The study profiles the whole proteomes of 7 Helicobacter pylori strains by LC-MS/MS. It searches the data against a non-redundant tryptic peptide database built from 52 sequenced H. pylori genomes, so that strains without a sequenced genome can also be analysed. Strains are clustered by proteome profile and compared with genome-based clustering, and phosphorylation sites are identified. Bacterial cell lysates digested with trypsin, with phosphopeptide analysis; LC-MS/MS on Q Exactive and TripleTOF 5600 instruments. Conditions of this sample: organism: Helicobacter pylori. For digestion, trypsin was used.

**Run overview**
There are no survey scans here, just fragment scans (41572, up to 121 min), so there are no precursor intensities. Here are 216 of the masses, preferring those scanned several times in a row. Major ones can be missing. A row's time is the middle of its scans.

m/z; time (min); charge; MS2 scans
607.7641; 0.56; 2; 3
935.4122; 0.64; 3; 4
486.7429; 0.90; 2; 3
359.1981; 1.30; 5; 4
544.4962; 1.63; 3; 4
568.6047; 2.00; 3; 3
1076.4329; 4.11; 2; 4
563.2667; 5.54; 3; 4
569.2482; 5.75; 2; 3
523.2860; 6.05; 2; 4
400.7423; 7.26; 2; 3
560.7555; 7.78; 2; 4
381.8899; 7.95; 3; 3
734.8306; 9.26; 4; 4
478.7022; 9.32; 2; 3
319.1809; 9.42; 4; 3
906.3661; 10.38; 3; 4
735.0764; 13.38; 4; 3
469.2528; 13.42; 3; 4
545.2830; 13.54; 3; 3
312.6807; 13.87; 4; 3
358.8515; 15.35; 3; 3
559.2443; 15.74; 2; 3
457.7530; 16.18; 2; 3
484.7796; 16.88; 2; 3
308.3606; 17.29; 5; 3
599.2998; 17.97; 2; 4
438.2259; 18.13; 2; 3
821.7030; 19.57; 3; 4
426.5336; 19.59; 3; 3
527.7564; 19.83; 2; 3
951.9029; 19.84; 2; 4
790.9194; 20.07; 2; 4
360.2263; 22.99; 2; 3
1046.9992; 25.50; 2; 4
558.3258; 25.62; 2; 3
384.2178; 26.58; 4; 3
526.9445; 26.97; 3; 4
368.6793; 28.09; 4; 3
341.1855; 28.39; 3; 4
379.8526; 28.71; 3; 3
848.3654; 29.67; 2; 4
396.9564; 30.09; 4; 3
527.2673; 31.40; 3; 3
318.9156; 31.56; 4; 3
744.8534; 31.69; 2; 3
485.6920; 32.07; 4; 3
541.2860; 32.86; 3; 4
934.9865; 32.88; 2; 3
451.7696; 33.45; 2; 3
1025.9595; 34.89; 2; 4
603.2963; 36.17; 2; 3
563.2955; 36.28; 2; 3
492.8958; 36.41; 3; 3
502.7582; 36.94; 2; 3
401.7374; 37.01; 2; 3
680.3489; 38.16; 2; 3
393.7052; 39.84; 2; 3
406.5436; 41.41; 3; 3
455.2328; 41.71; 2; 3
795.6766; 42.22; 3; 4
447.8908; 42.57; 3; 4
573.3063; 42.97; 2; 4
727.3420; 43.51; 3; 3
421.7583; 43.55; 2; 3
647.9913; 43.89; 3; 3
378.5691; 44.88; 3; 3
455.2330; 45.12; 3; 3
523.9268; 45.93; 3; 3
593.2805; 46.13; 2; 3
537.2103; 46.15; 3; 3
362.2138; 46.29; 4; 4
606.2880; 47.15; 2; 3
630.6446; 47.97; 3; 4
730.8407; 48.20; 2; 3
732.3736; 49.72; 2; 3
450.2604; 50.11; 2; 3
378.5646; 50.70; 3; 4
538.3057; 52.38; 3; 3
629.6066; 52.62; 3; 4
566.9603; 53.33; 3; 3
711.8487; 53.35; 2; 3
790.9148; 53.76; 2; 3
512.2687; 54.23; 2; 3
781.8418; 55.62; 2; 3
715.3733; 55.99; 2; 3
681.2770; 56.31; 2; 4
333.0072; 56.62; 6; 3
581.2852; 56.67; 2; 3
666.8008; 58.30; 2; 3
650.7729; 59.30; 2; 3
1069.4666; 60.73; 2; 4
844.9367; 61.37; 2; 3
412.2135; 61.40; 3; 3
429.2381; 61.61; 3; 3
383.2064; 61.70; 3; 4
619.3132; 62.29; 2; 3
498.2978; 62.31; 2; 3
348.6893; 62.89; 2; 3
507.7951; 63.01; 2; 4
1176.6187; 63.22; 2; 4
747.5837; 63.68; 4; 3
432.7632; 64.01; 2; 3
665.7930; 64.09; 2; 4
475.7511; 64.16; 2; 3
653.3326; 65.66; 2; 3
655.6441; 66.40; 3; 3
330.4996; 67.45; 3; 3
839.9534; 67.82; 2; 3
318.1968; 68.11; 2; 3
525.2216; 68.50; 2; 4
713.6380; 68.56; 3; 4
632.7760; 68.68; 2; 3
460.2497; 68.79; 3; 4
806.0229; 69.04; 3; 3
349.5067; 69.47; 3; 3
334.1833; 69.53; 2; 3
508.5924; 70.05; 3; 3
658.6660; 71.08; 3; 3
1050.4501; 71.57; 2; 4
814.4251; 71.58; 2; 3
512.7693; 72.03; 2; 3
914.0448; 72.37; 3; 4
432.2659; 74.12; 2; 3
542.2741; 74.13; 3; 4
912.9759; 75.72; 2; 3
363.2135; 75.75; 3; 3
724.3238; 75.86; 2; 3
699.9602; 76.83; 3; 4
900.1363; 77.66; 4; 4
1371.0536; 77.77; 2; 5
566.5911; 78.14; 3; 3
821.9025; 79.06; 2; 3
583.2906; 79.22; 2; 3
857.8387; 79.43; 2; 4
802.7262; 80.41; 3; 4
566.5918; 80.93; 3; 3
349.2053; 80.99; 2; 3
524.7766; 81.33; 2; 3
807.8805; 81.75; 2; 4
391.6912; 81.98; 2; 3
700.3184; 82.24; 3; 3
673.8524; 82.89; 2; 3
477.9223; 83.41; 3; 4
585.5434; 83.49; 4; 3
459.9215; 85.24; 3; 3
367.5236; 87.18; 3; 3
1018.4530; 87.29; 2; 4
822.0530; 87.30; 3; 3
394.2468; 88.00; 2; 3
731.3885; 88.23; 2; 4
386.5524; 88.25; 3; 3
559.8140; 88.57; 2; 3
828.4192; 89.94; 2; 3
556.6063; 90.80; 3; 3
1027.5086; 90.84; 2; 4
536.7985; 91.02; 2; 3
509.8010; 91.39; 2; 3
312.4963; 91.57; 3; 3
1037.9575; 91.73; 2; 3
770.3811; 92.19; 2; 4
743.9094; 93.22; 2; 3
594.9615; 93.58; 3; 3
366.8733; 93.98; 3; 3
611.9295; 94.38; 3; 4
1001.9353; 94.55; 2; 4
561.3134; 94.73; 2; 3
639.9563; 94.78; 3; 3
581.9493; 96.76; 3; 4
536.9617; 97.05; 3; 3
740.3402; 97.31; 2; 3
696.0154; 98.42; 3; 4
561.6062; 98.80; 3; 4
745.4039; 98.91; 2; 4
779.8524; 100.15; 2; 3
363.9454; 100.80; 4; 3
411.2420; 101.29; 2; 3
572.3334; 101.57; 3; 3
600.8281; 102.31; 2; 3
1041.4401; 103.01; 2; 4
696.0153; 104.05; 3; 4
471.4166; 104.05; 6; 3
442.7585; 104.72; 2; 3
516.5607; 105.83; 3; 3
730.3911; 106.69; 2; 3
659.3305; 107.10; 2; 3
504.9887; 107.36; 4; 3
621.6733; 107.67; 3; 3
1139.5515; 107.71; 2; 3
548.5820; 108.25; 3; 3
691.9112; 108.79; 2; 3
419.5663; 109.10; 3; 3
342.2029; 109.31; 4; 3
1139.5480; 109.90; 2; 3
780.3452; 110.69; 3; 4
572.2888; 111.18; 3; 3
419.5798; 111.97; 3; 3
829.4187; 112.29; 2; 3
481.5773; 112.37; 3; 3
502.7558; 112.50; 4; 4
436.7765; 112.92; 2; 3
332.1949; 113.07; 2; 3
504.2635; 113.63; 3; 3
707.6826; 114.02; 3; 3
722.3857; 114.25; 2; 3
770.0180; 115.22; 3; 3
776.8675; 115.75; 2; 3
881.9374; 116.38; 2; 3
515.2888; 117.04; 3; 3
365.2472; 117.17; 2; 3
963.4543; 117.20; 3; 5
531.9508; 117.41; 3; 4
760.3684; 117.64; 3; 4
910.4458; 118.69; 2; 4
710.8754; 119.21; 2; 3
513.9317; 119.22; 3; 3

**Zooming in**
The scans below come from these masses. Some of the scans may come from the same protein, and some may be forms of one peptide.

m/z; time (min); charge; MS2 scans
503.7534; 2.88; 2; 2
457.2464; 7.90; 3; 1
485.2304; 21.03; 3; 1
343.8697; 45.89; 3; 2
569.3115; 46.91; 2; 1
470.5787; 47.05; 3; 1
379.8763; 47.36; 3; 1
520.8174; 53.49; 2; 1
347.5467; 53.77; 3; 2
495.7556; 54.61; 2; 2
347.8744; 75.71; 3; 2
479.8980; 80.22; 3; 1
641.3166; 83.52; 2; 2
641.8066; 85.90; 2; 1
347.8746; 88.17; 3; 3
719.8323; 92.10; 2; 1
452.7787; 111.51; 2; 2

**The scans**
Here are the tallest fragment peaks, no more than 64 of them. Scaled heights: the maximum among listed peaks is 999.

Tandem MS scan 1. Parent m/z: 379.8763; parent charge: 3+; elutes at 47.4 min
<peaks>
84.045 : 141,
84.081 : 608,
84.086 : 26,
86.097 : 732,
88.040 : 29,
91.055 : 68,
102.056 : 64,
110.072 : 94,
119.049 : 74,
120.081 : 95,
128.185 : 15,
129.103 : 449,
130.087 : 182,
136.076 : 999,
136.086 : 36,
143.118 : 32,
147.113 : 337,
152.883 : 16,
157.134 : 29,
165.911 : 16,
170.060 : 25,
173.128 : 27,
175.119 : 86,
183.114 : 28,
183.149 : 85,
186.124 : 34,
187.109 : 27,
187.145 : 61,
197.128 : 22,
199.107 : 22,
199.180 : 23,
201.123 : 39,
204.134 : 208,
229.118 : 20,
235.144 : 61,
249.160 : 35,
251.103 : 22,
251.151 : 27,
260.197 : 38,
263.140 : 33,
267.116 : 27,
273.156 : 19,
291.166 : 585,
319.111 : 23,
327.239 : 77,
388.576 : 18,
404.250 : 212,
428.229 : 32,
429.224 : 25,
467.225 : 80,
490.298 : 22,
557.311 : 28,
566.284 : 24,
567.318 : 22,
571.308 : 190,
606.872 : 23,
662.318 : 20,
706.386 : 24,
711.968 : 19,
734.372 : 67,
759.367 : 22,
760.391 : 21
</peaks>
Fragment ions: Imm-E-H2O 84.045 | Imm-K-NH3 84.081 | Imm-L/I 86.097 | Imm-D 88.040 | Imm-E 102.056 | y1-H2O 129.103 | y1-NH3 130.087 | Imm-Y 136.076 | y1 147.113 | int LS-CO 173.128 | int LS-H2O 183.114 | y2-H2O 186.124 | y2-NH3 187.109 | int LS 201.123 | y2 204.134 | int VE 229.118 | y3-H2O 273.156 | y3 291.166 | b3 327.239 | y4 404.250 | y5 567.318 | b5 571.308 | b6 734.372
Candidates: {"KVVEDYLSGK": "99%"}

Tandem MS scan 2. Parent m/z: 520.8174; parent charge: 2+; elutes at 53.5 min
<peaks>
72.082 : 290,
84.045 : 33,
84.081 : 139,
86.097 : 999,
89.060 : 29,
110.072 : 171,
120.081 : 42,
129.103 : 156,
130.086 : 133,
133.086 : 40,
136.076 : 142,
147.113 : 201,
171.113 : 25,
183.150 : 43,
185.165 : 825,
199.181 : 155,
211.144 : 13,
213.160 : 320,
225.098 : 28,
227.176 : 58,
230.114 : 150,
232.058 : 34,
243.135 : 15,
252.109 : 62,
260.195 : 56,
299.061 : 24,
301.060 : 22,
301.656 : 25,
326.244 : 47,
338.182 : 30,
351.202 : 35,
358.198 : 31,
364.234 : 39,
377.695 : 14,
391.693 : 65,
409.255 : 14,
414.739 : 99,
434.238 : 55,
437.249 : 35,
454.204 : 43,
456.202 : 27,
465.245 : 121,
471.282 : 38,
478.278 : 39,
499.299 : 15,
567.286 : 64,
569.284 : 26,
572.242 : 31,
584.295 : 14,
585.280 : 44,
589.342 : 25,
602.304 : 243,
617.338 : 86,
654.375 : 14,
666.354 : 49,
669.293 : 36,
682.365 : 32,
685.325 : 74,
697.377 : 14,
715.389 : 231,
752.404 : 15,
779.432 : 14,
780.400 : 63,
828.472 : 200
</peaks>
Fragment ions: Imm-V 72.082 | Imm-K-NH3 84.081 | Imm-L/I 86.097 | Imm-H 110.072 | Imm-F 120.081 | y1-H2O 129.103 | y1-NH3 130.086 | y1 147.113 | a2 185.165 | int II-CO 199.181 | b2 213.160 | int II 227.176 | int HN 252.109 | y5++ 301.656 | b3 326.244 | y3 351.202 | y6++ 358.198 | int IIH 364.234 | y7++ 414.739 | int HNGF 456.202 | y4 465.245 | y8++ 471.282 | int IIHN 478.278 | y5-NH3 585.280 | y5 602.304 | y6 715.389 | y7 828.472
Candidates: {"VIIIHNGFK": "99%"}

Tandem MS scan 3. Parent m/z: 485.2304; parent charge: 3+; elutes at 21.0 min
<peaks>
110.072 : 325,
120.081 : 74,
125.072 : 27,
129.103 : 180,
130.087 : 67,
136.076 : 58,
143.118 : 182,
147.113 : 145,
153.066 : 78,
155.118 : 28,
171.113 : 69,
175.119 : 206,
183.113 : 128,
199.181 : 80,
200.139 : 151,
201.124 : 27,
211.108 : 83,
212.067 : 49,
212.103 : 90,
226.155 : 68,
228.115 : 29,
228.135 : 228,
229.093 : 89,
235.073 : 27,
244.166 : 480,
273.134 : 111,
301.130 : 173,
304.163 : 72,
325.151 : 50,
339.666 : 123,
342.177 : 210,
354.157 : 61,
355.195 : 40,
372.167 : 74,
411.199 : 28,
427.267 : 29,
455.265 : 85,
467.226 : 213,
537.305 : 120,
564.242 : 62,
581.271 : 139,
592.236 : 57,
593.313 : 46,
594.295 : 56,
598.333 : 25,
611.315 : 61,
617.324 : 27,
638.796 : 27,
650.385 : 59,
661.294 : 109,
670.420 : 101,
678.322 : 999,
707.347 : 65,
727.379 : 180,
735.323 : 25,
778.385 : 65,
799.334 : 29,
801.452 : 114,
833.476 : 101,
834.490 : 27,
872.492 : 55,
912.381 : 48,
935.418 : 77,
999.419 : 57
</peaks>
Fragment ions: Imm-Y 136.076 | y1 175.119 | int LS-H2O 183.113 | a2 200.139 | int LS 201.124 | b2-NH3 211.108 | int PN 212.103 | b2 228.135 | int NN 229.093 | int SM(ox) 235.073 | y2 304.163 | b3-NH3 325.151 | y5++ 339.666 | b3 342.177 | a4 427.267 | b4 455.265 | y3 467.226 | y4-NH3 564.242 | y4 581.271 | b6-H2O 611.315 | y5-NH3 661.294 | y5 678.322 | y7 912.381 | y8-CH4SO 935.418 | y8 999.419
Candidates: {"INNLSSM(ox)PNYER": "99%"}
Likely interfering peptide: HYAILEPK (2+, m/z 485.77): y1 147.113 | y2 244.166 | b2 301.130 | b3 372.167 | b5 598.333 | b6 727.379 | y7 833.476

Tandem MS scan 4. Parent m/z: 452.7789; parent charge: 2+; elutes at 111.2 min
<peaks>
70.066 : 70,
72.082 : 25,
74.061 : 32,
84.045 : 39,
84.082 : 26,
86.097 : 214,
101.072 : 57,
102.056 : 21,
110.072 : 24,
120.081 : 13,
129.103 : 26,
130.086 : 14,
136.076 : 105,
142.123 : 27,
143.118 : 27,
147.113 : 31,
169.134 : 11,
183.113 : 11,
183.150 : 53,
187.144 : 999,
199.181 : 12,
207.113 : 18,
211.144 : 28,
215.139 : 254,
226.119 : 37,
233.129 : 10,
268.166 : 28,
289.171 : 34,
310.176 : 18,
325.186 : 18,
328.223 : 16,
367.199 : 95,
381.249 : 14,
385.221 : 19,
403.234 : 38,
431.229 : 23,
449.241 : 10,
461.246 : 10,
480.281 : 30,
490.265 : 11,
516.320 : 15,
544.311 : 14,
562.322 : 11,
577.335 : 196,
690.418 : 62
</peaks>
Fragment ions: Imm-P 70.066 | a1 74.061 | Imm-K-NH3 84.082 | Imm-L/I 86.097 | y1-H2O 129.103 | y1-NH3 130.086 | Imm-Y 136.076 | y1 147.113 | int LP-CO 183.150 | a2 187.144 | int LP 211.144 | b2 215.139 | int PIG 268.166 | y5++ 289.171 | y2 310.176 | b3 328.223 | y3 367.199 | int LPIG 381.249 | int PIGY 431.229 | y4 480.281 | y5 577.335 | y6 690.418
Candidates: {"TILPIGYK": "99%"}

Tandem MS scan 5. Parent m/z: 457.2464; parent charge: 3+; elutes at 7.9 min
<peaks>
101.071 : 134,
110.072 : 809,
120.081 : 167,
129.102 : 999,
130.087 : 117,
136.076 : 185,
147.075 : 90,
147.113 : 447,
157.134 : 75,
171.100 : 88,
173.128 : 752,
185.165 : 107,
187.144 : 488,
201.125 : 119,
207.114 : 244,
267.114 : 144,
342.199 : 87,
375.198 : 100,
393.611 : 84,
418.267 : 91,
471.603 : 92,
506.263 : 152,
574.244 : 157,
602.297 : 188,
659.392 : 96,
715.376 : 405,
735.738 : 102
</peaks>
Fragment ions: none
Candidates: unknown

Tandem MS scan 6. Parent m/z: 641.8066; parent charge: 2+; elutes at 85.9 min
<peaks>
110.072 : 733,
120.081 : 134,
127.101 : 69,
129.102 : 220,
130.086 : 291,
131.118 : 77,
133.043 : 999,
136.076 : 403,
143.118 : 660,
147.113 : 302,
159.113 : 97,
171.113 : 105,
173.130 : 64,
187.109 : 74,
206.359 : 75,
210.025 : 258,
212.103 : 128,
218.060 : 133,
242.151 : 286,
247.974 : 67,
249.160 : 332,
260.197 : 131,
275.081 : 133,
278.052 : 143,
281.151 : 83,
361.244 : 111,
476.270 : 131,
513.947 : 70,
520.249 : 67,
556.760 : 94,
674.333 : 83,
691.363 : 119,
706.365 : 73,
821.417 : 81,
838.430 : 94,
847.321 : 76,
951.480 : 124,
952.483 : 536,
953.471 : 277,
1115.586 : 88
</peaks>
Fragment ions: Imm-F 120.081 | y1-H2O 129.102 | y1-NH3 130.086 | Imm-C(cam) 133.043 | a2 143.118 | y1 147.113 | b2 171.113 | y2 260.197 | int C(cam)GG 275.081 | y3 361.244 | y4 476.270 | y10++ 556.760 | y6-NH3 674.333 | y6 691.363 | y7-NH3 821.417 | y7 838.430 | y9 952.483
Candidates: {"GLC(cam)GGFNTN(deam)TIK": "98%"}

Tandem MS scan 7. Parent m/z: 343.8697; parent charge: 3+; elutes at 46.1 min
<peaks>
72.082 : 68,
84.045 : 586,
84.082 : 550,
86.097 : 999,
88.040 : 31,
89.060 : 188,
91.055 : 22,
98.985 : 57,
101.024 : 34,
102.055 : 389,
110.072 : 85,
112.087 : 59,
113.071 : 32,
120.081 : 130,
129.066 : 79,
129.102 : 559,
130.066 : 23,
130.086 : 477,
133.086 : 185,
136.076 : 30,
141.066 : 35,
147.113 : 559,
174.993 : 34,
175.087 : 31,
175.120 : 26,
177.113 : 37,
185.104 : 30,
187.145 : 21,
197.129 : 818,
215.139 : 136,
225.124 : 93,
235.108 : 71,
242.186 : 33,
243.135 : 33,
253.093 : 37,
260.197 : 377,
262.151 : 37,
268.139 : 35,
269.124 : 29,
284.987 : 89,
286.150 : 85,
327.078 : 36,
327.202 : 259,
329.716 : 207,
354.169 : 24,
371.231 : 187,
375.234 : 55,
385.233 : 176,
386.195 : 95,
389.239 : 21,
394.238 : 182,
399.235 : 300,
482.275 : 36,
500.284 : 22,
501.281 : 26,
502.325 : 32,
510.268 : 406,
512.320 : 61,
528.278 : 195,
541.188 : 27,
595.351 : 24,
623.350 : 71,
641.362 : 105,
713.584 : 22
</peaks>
Fragment ions: Imm-E-H2O 84.045 | Imm-K-NH3 84.082 | Imm-L/I 86.097 | a1 102.055 | Imm-R-NH3 112.087 | y1-H2O 129.102 | y1-NH3 130.086 | y1 147.113 | a2 215.139 | b2-H2O 225.124 | y2-H2O 242.186 | b2 243.135 | y2 260.197 | int ER-H2O 268.139 | int ER 286.150 | y5++ 329.716 | b3-H2O 354.169 | y3-H2O 371.231 | y6-H2O++ 385.233 | y3 389.239 | y6++ 394.238 | int LER 399.235 | a4 500.284 | y4 502.325 | b4-H2O 510.268 | int LERL 512.320 | b4 528.278 | b5-H2O 623.350 | b5 641.362
Candidates: {"ELERLEIK": "99%"}

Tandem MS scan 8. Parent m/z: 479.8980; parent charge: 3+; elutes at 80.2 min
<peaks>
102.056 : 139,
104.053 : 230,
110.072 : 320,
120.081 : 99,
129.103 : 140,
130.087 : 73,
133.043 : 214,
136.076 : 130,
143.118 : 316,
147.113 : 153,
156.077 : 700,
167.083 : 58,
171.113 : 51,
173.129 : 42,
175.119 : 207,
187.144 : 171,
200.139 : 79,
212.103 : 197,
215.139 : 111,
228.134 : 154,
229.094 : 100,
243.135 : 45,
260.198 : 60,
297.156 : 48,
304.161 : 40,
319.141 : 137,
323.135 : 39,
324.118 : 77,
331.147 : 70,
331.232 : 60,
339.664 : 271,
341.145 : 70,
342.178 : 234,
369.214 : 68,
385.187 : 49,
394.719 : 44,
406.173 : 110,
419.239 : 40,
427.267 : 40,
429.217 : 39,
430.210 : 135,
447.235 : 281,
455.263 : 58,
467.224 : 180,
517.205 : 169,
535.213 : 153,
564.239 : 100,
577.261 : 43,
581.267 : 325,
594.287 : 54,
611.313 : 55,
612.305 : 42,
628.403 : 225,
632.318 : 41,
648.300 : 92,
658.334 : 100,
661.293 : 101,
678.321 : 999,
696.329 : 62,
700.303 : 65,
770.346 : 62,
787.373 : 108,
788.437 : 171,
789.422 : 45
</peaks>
Compared with scan 3, this peptide measures about 16.00 Da lighter. The peaks in common include that scan's b3, b4, y1, y2, y3, y4, y5 and y5++.
Fragment ions: Imm-E 102.056 | Imm-M 104.053 | Imm-Y 136.076 | y1 175.119 | a2 200.139 | b2 228.134 | y2 304.161 | y5-NH3++ 331.147 | y5++ 339.664 | b3 342.178 | a4 427.267 | b4 455.263 | y3 467.224 | y4-NH3 564.239 | y4 581.267 | b6-H2O 611.313 | b6-NH3 612.305 | y5-NH3 661.293 | y5 678.321
Candidates: {"INNLSSMPNYER": "99%"}
Likely interfering peptide: KGNFPNELESYH (3+, m/z 478.89): y1 156.077 | y2 319.141 | y3 406.173 | b4 447.235 | y4 535.213 | y5 648.300 | b6 658.334 | b7 787.373

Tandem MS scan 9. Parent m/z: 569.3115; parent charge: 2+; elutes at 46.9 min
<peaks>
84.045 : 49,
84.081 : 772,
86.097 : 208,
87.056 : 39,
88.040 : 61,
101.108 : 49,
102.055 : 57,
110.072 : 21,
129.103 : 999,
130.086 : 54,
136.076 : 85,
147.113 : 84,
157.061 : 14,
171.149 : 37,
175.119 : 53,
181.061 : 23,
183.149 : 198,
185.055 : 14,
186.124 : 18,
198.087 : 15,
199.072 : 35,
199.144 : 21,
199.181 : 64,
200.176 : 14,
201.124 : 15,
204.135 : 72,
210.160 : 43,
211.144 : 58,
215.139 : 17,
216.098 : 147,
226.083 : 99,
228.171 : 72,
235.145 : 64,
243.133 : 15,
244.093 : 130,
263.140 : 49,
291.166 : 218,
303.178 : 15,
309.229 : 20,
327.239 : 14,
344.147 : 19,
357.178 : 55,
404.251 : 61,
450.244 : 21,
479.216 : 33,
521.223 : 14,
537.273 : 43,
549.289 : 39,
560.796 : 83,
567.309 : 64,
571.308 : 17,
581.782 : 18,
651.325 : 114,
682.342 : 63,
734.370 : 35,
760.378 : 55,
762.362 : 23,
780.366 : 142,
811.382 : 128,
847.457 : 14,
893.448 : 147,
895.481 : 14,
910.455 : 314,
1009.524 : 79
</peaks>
The same neutral mass as scan 1, in a different charge state and at about the same time. The peaks in common include that scan's b3, b5, b6, y1, y2, y3, y4 and y5.
Fragment ions: Imm-E-H2O 84.045 | Imm-K-NH3 84.081 | Imm-L/I 86.097 | Imm-D 88.040 | a1 101.108 | Imm-E 102.055 | y1-H2O 129.103 | y1-NH3 130.086 | Imm-Y 136.076 | y1 147.113 | y2-H2O 186.124 | a2 200.176 | y2 204.135 | b2-H2O 210.160 | b2-NH3 211.144 | b2 228.171 | y3 291.166 | b3-H2O 309.229 | b3 327.239 | int VED 344.147 | y4 404.251 | int DYLS 479.216 | int EDYL 521.223 | precursor-NH3++ 560.796 | y5 567.309 | b5 571.308 | y6 682.342 | b6 734.370 | y7 811.382 | b7 847.457 | y8 910.455 | y9 1009.524
Candidates: {"KVVEDYLSGK": "99%"}
Likely interfering peptide: NELENSFQR (2+, m/z 568.77): y1 175.119 | b2 244.093 | y2 303.178 | b3 357.178 | y3 450.244 | y5 651.325 | y6 780.366 | y7 893.448

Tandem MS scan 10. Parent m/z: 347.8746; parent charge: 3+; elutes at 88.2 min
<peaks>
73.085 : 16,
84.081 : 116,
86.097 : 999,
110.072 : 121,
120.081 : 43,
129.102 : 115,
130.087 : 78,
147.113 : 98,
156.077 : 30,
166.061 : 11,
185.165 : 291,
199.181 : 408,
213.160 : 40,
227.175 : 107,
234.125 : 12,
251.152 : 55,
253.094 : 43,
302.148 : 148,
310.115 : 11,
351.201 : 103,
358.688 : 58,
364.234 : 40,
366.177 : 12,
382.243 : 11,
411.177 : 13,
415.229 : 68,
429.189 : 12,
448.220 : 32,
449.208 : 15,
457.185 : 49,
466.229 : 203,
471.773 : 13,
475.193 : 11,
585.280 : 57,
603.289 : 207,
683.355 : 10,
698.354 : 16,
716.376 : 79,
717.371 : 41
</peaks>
Relative to scan 2, the neutral mass is about 0.98 Da heavier. Shared peaks include that scan's b2, y1 and y3. Moved by the same mass, divided by the ion's charge: scan 2's y4 to 466.229, y5 to 603.289, y5++ to 302.148, y6 to 716.376, y6++ to 358.688.
Fragment ions: Imm-K-NH3 84.081 | Imm-L/I 86.097 | Imm-H 110.072 | Imm-F 120.081 | y1-H2O 129.102 | y1-NH3 130.087 | y1 147.113 | a2 185.165 | int II-CO 199.181 | b2 213.160 | int II 227.175 | int IH 251.152 | int HN(deam) 253.094 | y5++ 302.148 | int HN(deam)G 310.115 | y3 351.201 | y6++ 358.688 | int IIH 364.234 | int IHN(deam) 366.177 | y7++ 415.229 | y4-H2O 448.220 | y4-NH3 449.208 | int HN(deam)GF 457.185 | y4 466.229 | y8++ 471.773 | y5 603.289 | y6 716.376
Candidates: {"VIIIHN(deam)GFK": "99%"}

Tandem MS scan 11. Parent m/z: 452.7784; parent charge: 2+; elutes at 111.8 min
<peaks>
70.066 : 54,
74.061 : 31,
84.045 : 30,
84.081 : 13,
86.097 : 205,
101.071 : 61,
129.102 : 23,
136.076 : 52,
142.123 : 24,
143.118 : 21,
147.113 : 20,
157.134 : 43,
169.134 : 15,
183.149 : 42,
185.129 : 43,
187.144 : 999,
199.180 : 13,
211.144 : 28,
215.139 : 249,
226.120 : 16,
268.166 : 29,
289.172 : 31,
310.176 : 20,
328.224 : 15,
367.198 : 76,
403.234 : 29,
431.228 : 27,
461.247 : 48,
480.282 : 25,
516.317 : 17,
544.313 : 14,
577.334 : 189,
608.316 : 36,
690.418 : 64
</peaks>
Same precursor as scan 4. Shared peaks include scan 4's b3, y1, y2, y3, y4, y5, y5++ and y6.
Fragment ions: Imm-P 70.066 | a1 74.061 | Imm-K-NH3 84.081 | Imm-L/I 86.097 | y1-H2O 129.102 | Imm-Y 136.076 | y1 147.113 | int LP-CO 183.149 | a2 187.144 | int LP 211.144 | b2 215.139 | int PIG 268.166 | y5++ 289.172 | y2 310.176 | b3 328.224 | y3 367.198 | int PIGY 431.228 | y4 480.282 | y5 577.334 | y6 690.418
Candidates: {"TILPIGYK": "99%"}

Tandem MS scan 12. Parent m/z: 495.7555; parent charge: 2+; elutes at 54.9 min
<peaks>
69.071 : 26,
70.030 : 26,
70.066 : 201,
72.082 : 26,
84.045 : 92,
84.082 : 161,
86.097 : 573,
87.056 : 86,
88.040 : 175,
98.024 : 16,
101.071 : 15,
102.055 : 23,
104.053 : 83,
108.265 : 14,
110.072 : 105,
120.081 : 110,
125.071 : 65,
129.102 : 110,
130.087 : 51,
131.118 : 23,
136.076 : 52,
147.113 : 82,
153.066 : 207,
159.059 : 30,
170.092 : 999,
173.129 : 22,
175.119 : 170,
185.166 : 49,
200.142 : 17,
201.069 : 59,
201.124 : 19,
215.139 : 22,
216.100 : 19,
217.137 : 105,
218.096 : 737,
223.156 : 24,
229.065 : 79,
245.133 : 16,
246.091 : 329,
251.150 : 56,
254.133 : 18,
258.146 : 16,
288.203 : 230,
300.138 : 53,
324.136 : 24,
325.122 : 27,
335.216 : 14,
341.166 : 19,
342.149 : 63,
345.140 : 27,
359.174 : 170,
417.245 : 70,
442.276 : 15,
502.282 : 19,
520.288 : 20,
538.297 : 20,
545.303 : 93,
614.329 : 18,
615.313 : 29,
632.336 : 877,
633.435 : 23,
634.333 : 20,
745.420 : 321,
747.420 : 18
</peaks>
Fragment ions: Imm-E-H2O 84.045 | Imm-L/I 86.097 | a1 87.056 | Imm-Q 101.071 | Imm-E 102.055 | Imm-M 104.053 | int IS-CO 173.129 | y1 175.119 | int IS 201.124 | int SQ 216.100 | int MI-CO 217.137 | a2 218.096 | b2-NH3 229.065 | int MI 245.133 | b2 246.091 | y2 288.203 | b3-H2O 341.166 | b3-NH3 342.149 | int SQE 345.140 | b3 359.174 | y3 417.245 | y4 545.303 | y5-H2O 614.329 | y5-NH3 615.313 | y5 632.336 | y6 745.420
Candidates: {"NMISQEIR": "99%"}

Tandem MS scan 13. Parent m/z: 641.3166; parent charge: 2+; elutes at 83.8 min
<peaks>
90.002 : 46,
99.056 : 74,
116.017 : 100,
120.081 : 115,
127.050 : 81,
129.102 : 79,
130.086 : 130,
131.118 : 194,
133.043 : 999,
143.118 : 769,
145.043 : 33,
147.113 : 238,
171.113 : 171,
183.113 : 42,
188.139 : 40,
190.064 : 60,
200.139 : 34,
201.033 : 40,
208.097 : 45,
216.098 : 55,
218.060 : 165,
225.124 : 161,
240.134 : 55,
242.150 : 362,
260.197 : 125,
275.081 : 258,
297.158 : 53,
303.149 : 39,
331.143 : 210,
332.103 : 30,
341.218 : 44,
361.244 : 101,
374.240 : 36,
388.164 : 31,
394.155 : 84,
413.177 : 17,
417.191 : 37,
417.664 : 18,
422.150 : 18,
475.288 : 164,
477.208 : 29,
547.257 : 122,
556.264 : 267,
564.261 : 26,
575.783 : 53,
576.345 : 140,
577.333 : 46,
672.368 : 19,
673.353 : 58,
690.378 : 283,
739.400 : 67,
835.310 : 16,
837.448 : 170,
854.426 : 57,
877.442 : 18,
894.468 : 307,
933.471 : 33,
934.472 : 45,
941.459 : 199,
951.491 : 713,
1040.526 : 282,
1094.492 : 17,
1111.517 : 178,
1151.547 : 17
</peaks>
Relative to scan 6, the neutral mass is about 0.98 Da lighter. The peaks in common include that scan's b2, y1, y2 and y3. Moved by the same mass, divided by the ion's charge: scan 6's y4 to 475.288, y6 to 690.378, y7 to 837.448, y9 to 951.491, y10++ to 556.264.
Fragment ions: Imm-F 120.081 | y1-H2O 129.102 | y1-NH3 130.086 | Imm-C(cam) 133.043 | a2 143.118 | y1 147.113 | b2 171.113 | int C(cam)G-CO 190.064 | int NT 216.098 | int C(cam)G 218.060 | y2 260.197 | int C(cam)GG 275.081 | a3 303.149 | b3 331.143 | y3 361.244 | b4 388.164 | int C(cam)GGF 422.150 | y4 475.288 | int FNTN 477.208 | y10-H2O++ 547.257 | y10++ 556.264 | y6-H2O 672.368 | y6-NH3 673.353 | y6 690.378 | y7 837.448 | y8-NH3 877.442 | y8 894.468 | y9-H2O 933.471 | y9-NH3 934.472 | y9 951.491 | y10-NH3 1094.492 | y10 1111.517
Candidates: {"GLC(cam)GGFNTNTIK": "99%"}

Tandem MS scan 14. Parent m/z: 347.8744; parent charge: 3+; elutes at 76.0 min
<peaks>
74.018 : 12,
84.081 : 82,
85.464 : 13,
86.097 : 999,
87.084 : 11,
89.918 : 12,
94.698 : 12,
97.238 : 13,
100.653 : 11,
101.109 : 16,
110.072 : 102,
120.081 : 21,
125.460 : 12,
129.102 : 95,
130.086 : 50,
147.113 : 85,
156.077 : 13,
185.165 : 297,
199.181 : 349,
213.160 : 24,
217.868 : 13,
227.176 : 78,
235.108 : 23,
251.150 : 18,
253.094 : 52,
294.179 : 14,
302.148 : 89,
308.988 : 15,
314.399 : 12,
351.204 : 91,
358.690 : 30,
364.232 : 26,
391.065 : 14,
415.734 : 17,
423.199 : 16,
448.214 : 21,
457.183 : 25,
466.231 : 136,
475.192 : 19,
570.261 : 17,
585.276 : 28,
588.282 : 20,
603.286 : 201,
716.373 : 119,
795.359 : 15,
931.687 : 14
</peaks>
The same precursor as scan 10, but 12 min earlier. Recurring here: that scan's b2, y1, y3, y4, y5, y5++, y6 and y6++.
Fragment ions: Imm-K-NH3 84.081 | Imm-L/I 86.097 | Imm-K 101.109 | Imm-H 110.072 | Imm-F 120.081 | y1-H2O 129.102 | y1-NH3 130.086 | y1 147.113 | a2 185.165 | int II-CO 199.181 | b2 213.160 | int II 227.176 | int IH 251.150 | int HN(deam) 253.094 | y2 294.179 | y5++ 302.148 | y3 351.204 | y6++ 358.690 | int IIH 364.232 | int IHN(deam)G 423.199 | int HN(deam)GF 457.183 | y4 466.231 | y5 603.286 | y6 716.373
Candidates: {"VIIIHN(deam)GFK": "99%"}

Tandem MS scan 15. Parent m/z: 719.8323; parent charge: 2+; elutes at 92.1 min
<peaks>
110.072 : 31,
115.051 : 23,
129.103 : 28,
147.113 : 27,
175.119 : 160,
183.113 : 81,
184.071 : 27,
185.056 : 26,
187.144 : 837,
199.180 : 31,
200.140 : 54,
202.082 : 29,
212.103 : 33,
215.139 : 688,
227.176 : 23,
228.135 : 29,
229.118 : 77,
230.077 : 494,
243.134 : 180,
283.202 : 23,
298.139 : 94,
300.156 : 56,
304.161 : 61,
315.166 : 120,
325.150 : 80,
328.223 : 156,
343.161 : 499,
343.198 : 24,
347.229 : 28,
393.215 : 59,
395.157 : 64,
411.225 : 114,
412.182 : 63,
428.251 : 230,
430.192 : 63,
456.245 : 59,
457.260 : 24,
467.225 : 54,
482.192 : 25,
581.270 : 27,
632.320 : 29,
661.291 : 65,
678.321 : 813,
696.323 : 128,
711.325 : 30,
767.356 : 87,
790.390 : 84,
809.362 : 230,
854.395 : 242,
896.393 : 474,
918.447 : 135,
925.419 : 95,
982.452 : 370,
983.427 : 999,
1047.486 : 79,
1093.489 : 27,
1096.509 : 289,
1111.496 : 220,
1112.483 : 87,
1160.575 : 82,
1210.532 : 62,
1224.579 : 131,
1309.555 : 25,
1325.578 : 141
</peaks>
Compared with scan 8, this peptide measures about 0.98 Da heavier. The peaks in common include scan 8's y1, y2, y3, y4 and y5. Shifted by that mass: that scan's b2 to 229.118, b3 to 343.161, b4 to 456.245.
Fragment ions: y1 175.119 | int NL-CO 200.140 | int N(deam)N-CO 202.082 | int PN 212.103 | int NL 228.135 | b2 229.118 | int N(deam)N 230.077 | y2 304.161 | a3 315.166 | b3-H2O 325.150 | b3 343.161 | a4 428.251 | int N(deam)NLS 430.192 | b4 456.245 | y3 467.225 | y4 581.270 | y5-NH3 661.291 | y5 678.321 | precursor-NH3++ 711.325 | y6 809.362 | y7 896.393 | y8 983.427 | y9 1096.509 | y11 1325.578
Candidates: {"IN(deam)NLSSMPNYER": "98%"}

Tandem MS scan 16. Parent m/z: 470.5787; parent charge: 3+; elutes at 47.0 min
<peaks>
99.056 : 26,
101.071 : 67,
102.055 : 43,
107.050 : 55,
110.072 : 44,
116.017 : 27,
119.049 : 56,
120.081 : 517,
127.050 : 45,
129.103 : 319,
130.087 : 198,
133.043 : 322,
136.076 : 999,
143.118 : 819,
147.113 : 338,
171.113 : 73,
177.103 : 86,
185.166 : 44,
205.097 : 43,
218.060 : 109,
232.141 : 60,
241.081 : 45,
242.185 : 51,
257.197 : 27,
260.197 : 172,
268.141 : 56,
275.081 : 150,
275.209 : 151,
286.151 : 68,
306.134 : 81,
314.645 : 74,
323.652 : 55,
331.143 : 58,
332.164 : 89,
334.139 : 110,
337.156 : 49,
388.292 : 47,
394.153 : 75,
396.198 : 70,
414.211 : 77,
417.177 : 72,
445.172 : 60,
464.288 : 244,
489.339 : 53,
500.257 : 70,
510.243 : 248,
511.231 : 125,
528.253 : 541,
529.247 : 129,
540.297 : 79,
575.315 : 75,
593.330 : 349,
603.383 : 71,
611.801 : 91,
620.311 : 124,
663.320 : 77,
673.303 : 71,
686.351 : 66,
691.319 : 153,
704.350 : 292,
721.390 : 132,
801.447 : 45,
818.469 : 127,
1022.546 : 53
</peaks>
Compared with scan 13, this peptide measures about 128.10 Da heavier. The peaks in common include scan 13's b2, b3 and y1. Shifted by that mass, divided by the ion's charge: that scan's y2 to 388.292 (y3 here), y3 to 489.339 (y4 here), y4 to 603.383 (y5 here), y6 to 818.469 (y7 here), y10++ to 620.311 (y11++ here).
Fragment ions: Imm-F 120.081 | y1-H2O 129.103 | y1-NH3 130.087 | Imm-C(cam) 133.043 | a2 143.118 | y1 147.113 | b2 171.113 | y2-H2O 257.197 | int C(cam)GG 275.081 | y2 275.209 | b3 331.143 | y3 388.292 | y4 489.339 | y10++ 540.297 | y5 603.383 | y11-NH3++ 611.801 | y11++ 620.311 | y7-NH3 801.447 | y7 818.469
Candidates: {"GLC(cam)GGFNTNTIKK": "99%"}

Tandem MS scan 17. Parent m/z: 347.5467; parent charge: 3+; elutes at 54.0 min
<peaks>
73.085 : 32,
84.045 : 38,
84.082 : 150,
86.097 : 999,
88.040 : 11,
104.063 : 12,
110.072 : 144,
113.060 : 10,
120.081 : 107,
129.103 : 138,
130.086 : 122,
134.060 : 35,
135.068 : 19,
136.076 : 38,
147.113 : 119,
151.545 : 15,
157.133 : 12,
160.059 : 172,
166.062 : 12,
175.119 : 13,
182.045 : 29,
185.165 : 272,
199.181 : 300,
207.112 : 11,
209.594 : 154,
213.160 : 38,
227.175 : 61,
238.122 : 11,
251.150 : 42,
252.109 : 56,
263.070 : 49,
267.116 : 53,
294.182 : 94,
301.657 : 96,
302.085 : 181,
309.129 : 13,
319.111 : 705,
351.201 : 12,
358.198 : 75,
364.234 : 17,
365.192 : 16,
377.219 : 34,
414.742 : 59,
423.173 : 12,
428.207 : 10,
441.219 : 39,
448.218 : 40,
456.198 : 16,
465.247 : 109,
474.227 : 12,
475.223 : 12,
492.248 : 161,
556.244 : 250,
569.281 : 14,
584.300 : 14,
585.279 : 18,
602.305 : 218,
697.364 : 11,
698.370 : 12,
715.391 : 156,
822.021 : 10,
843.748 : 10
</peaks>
Same neutral mass as scan 2, in a different charge state. Shared peaks include that scan's y1, y3, y4, y5, y5++, y6, y6++ and y7++.
Fragment ions: Imm-K-NH3 84.082 | Imm-L/I 86.097 | Imm-H 110.072 | Imm-F 120.081 | y1-H2O 129.103 | y1-NH3 130.086 | y1 147.113 | a2 185.165 | int II-CO 199.181 | b2 213.160 | int II 227.175 | int IH 251.150 | int HN 252.109 | y2 294.182 | y5++ 301.657 | int HNG 309.129 | y3 351.201 | y6++ 358.198 | int IIH 364.234 | int IHN 365.192 | y7++ 414.742 | y4-NH3 448.218 | int HNGF 456.198 | y4 465.247 | y5-NH3 585.279 | y5 602.305 | y6-NH3 698.370 | y6 715.391
Candidates: {"VIIIHNGFK": "99%"}

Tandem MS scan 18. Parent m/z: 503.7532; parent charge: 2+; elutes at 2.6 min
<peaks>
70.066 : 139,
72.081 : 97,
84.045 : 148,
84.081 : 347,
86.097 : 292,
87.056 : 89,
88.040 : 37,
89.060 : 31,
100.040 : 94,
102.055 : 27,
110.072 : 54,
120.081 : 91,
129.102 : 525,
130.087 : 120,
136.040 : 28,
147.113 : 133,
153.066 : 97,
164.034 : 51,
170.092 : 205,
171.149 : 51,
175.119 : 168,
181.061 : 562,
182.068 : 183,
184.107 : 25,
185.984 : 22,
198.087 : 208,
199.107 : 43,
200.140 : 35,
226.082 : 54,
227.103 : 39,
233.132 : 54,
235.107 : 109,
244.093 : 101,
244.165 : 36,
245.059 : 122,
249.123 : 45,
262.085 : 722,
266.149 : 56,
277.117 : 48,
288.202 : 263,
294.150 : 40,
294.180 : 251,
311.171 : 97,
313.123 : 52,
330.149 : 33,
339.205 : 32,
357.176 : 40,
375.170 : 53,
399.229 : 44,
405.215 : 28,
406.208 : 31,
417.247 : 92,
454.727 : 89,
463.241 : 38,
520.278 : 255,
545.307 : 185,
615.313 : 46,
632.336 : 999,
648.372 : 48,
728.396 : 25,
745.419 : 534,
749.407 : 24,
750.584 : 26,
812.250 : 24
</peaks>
Compared with scan 12, this peptide measures about 16.00 Da heavier. The peaks in common include scan 12's y1, y2, y3, y4, y5 and y6. Shifted by that mass: that scan's b2 to 262.085, b3 to 375.170.
Fragment ions: Imm-E-H2O 84.045 | Imm-L/I 86.097 | a1 87.056 | Imm-E 102.055 | y1 175.119 | b2-CH4SO 198.087 | b2-NH3 245.059 | b2 262.085 | y2 288.202 | b3-CH4SO 311.171 | b3 375.170 | y3 417.247 | y4 545.307 | y5-NH3 615.313 | y5 632.336 | y6-NH3 728.396 | y6 745.419
Candidates: {"NM(ox)ISQEIR": "99%"}

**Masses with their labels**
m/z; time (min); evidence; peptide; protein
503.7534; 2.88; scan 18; NM(ox)ISQEIR; a variant or close relative of atpG
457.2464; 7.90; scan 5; no label; -
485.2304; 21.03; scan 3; INNLSSM(ox)PNYER; atpG
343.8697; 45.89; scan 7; ELERLEIK; atpG
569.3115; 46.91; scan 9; KVVEDYLSGK; atpG
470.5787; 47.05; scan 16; GLC(cam)GGFNTNTIKK; atpG
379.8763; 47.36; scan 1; KVVEDYLSGK; atpG
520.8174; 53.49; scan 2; VIIIHNGFK; atpG
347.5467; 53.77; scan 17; VIIIHNGFK; atpG
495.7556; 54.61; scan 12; NMISQEIR; a variant or close relative of atpG
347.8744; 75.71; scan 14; VIIIHN(deam)GFK; atpG
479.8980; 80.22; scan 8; INNLSSMPNYER; atpG
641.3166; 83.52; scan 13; GLC(cam)GGFNTNTIK; atpG
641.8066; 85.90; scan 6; GLC(cam)GGFNTN(deam)TIK; atpG
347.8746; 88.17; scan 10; VIIIHN(deam)GFK; atpG
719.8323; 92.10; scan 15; IN(deam)NLSSMPNYER; atpG
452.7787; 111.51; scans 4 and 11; TILPIGYK; atpG

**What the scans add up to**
- Scans 1, 2, 3, 4, 6, 7, 8, 9, 10, 11, 12, 13, 14, 15, 16, 17 and 18: 8 peptides of ATP synthase gamma chain (atpG, P56082) or of its close relatives.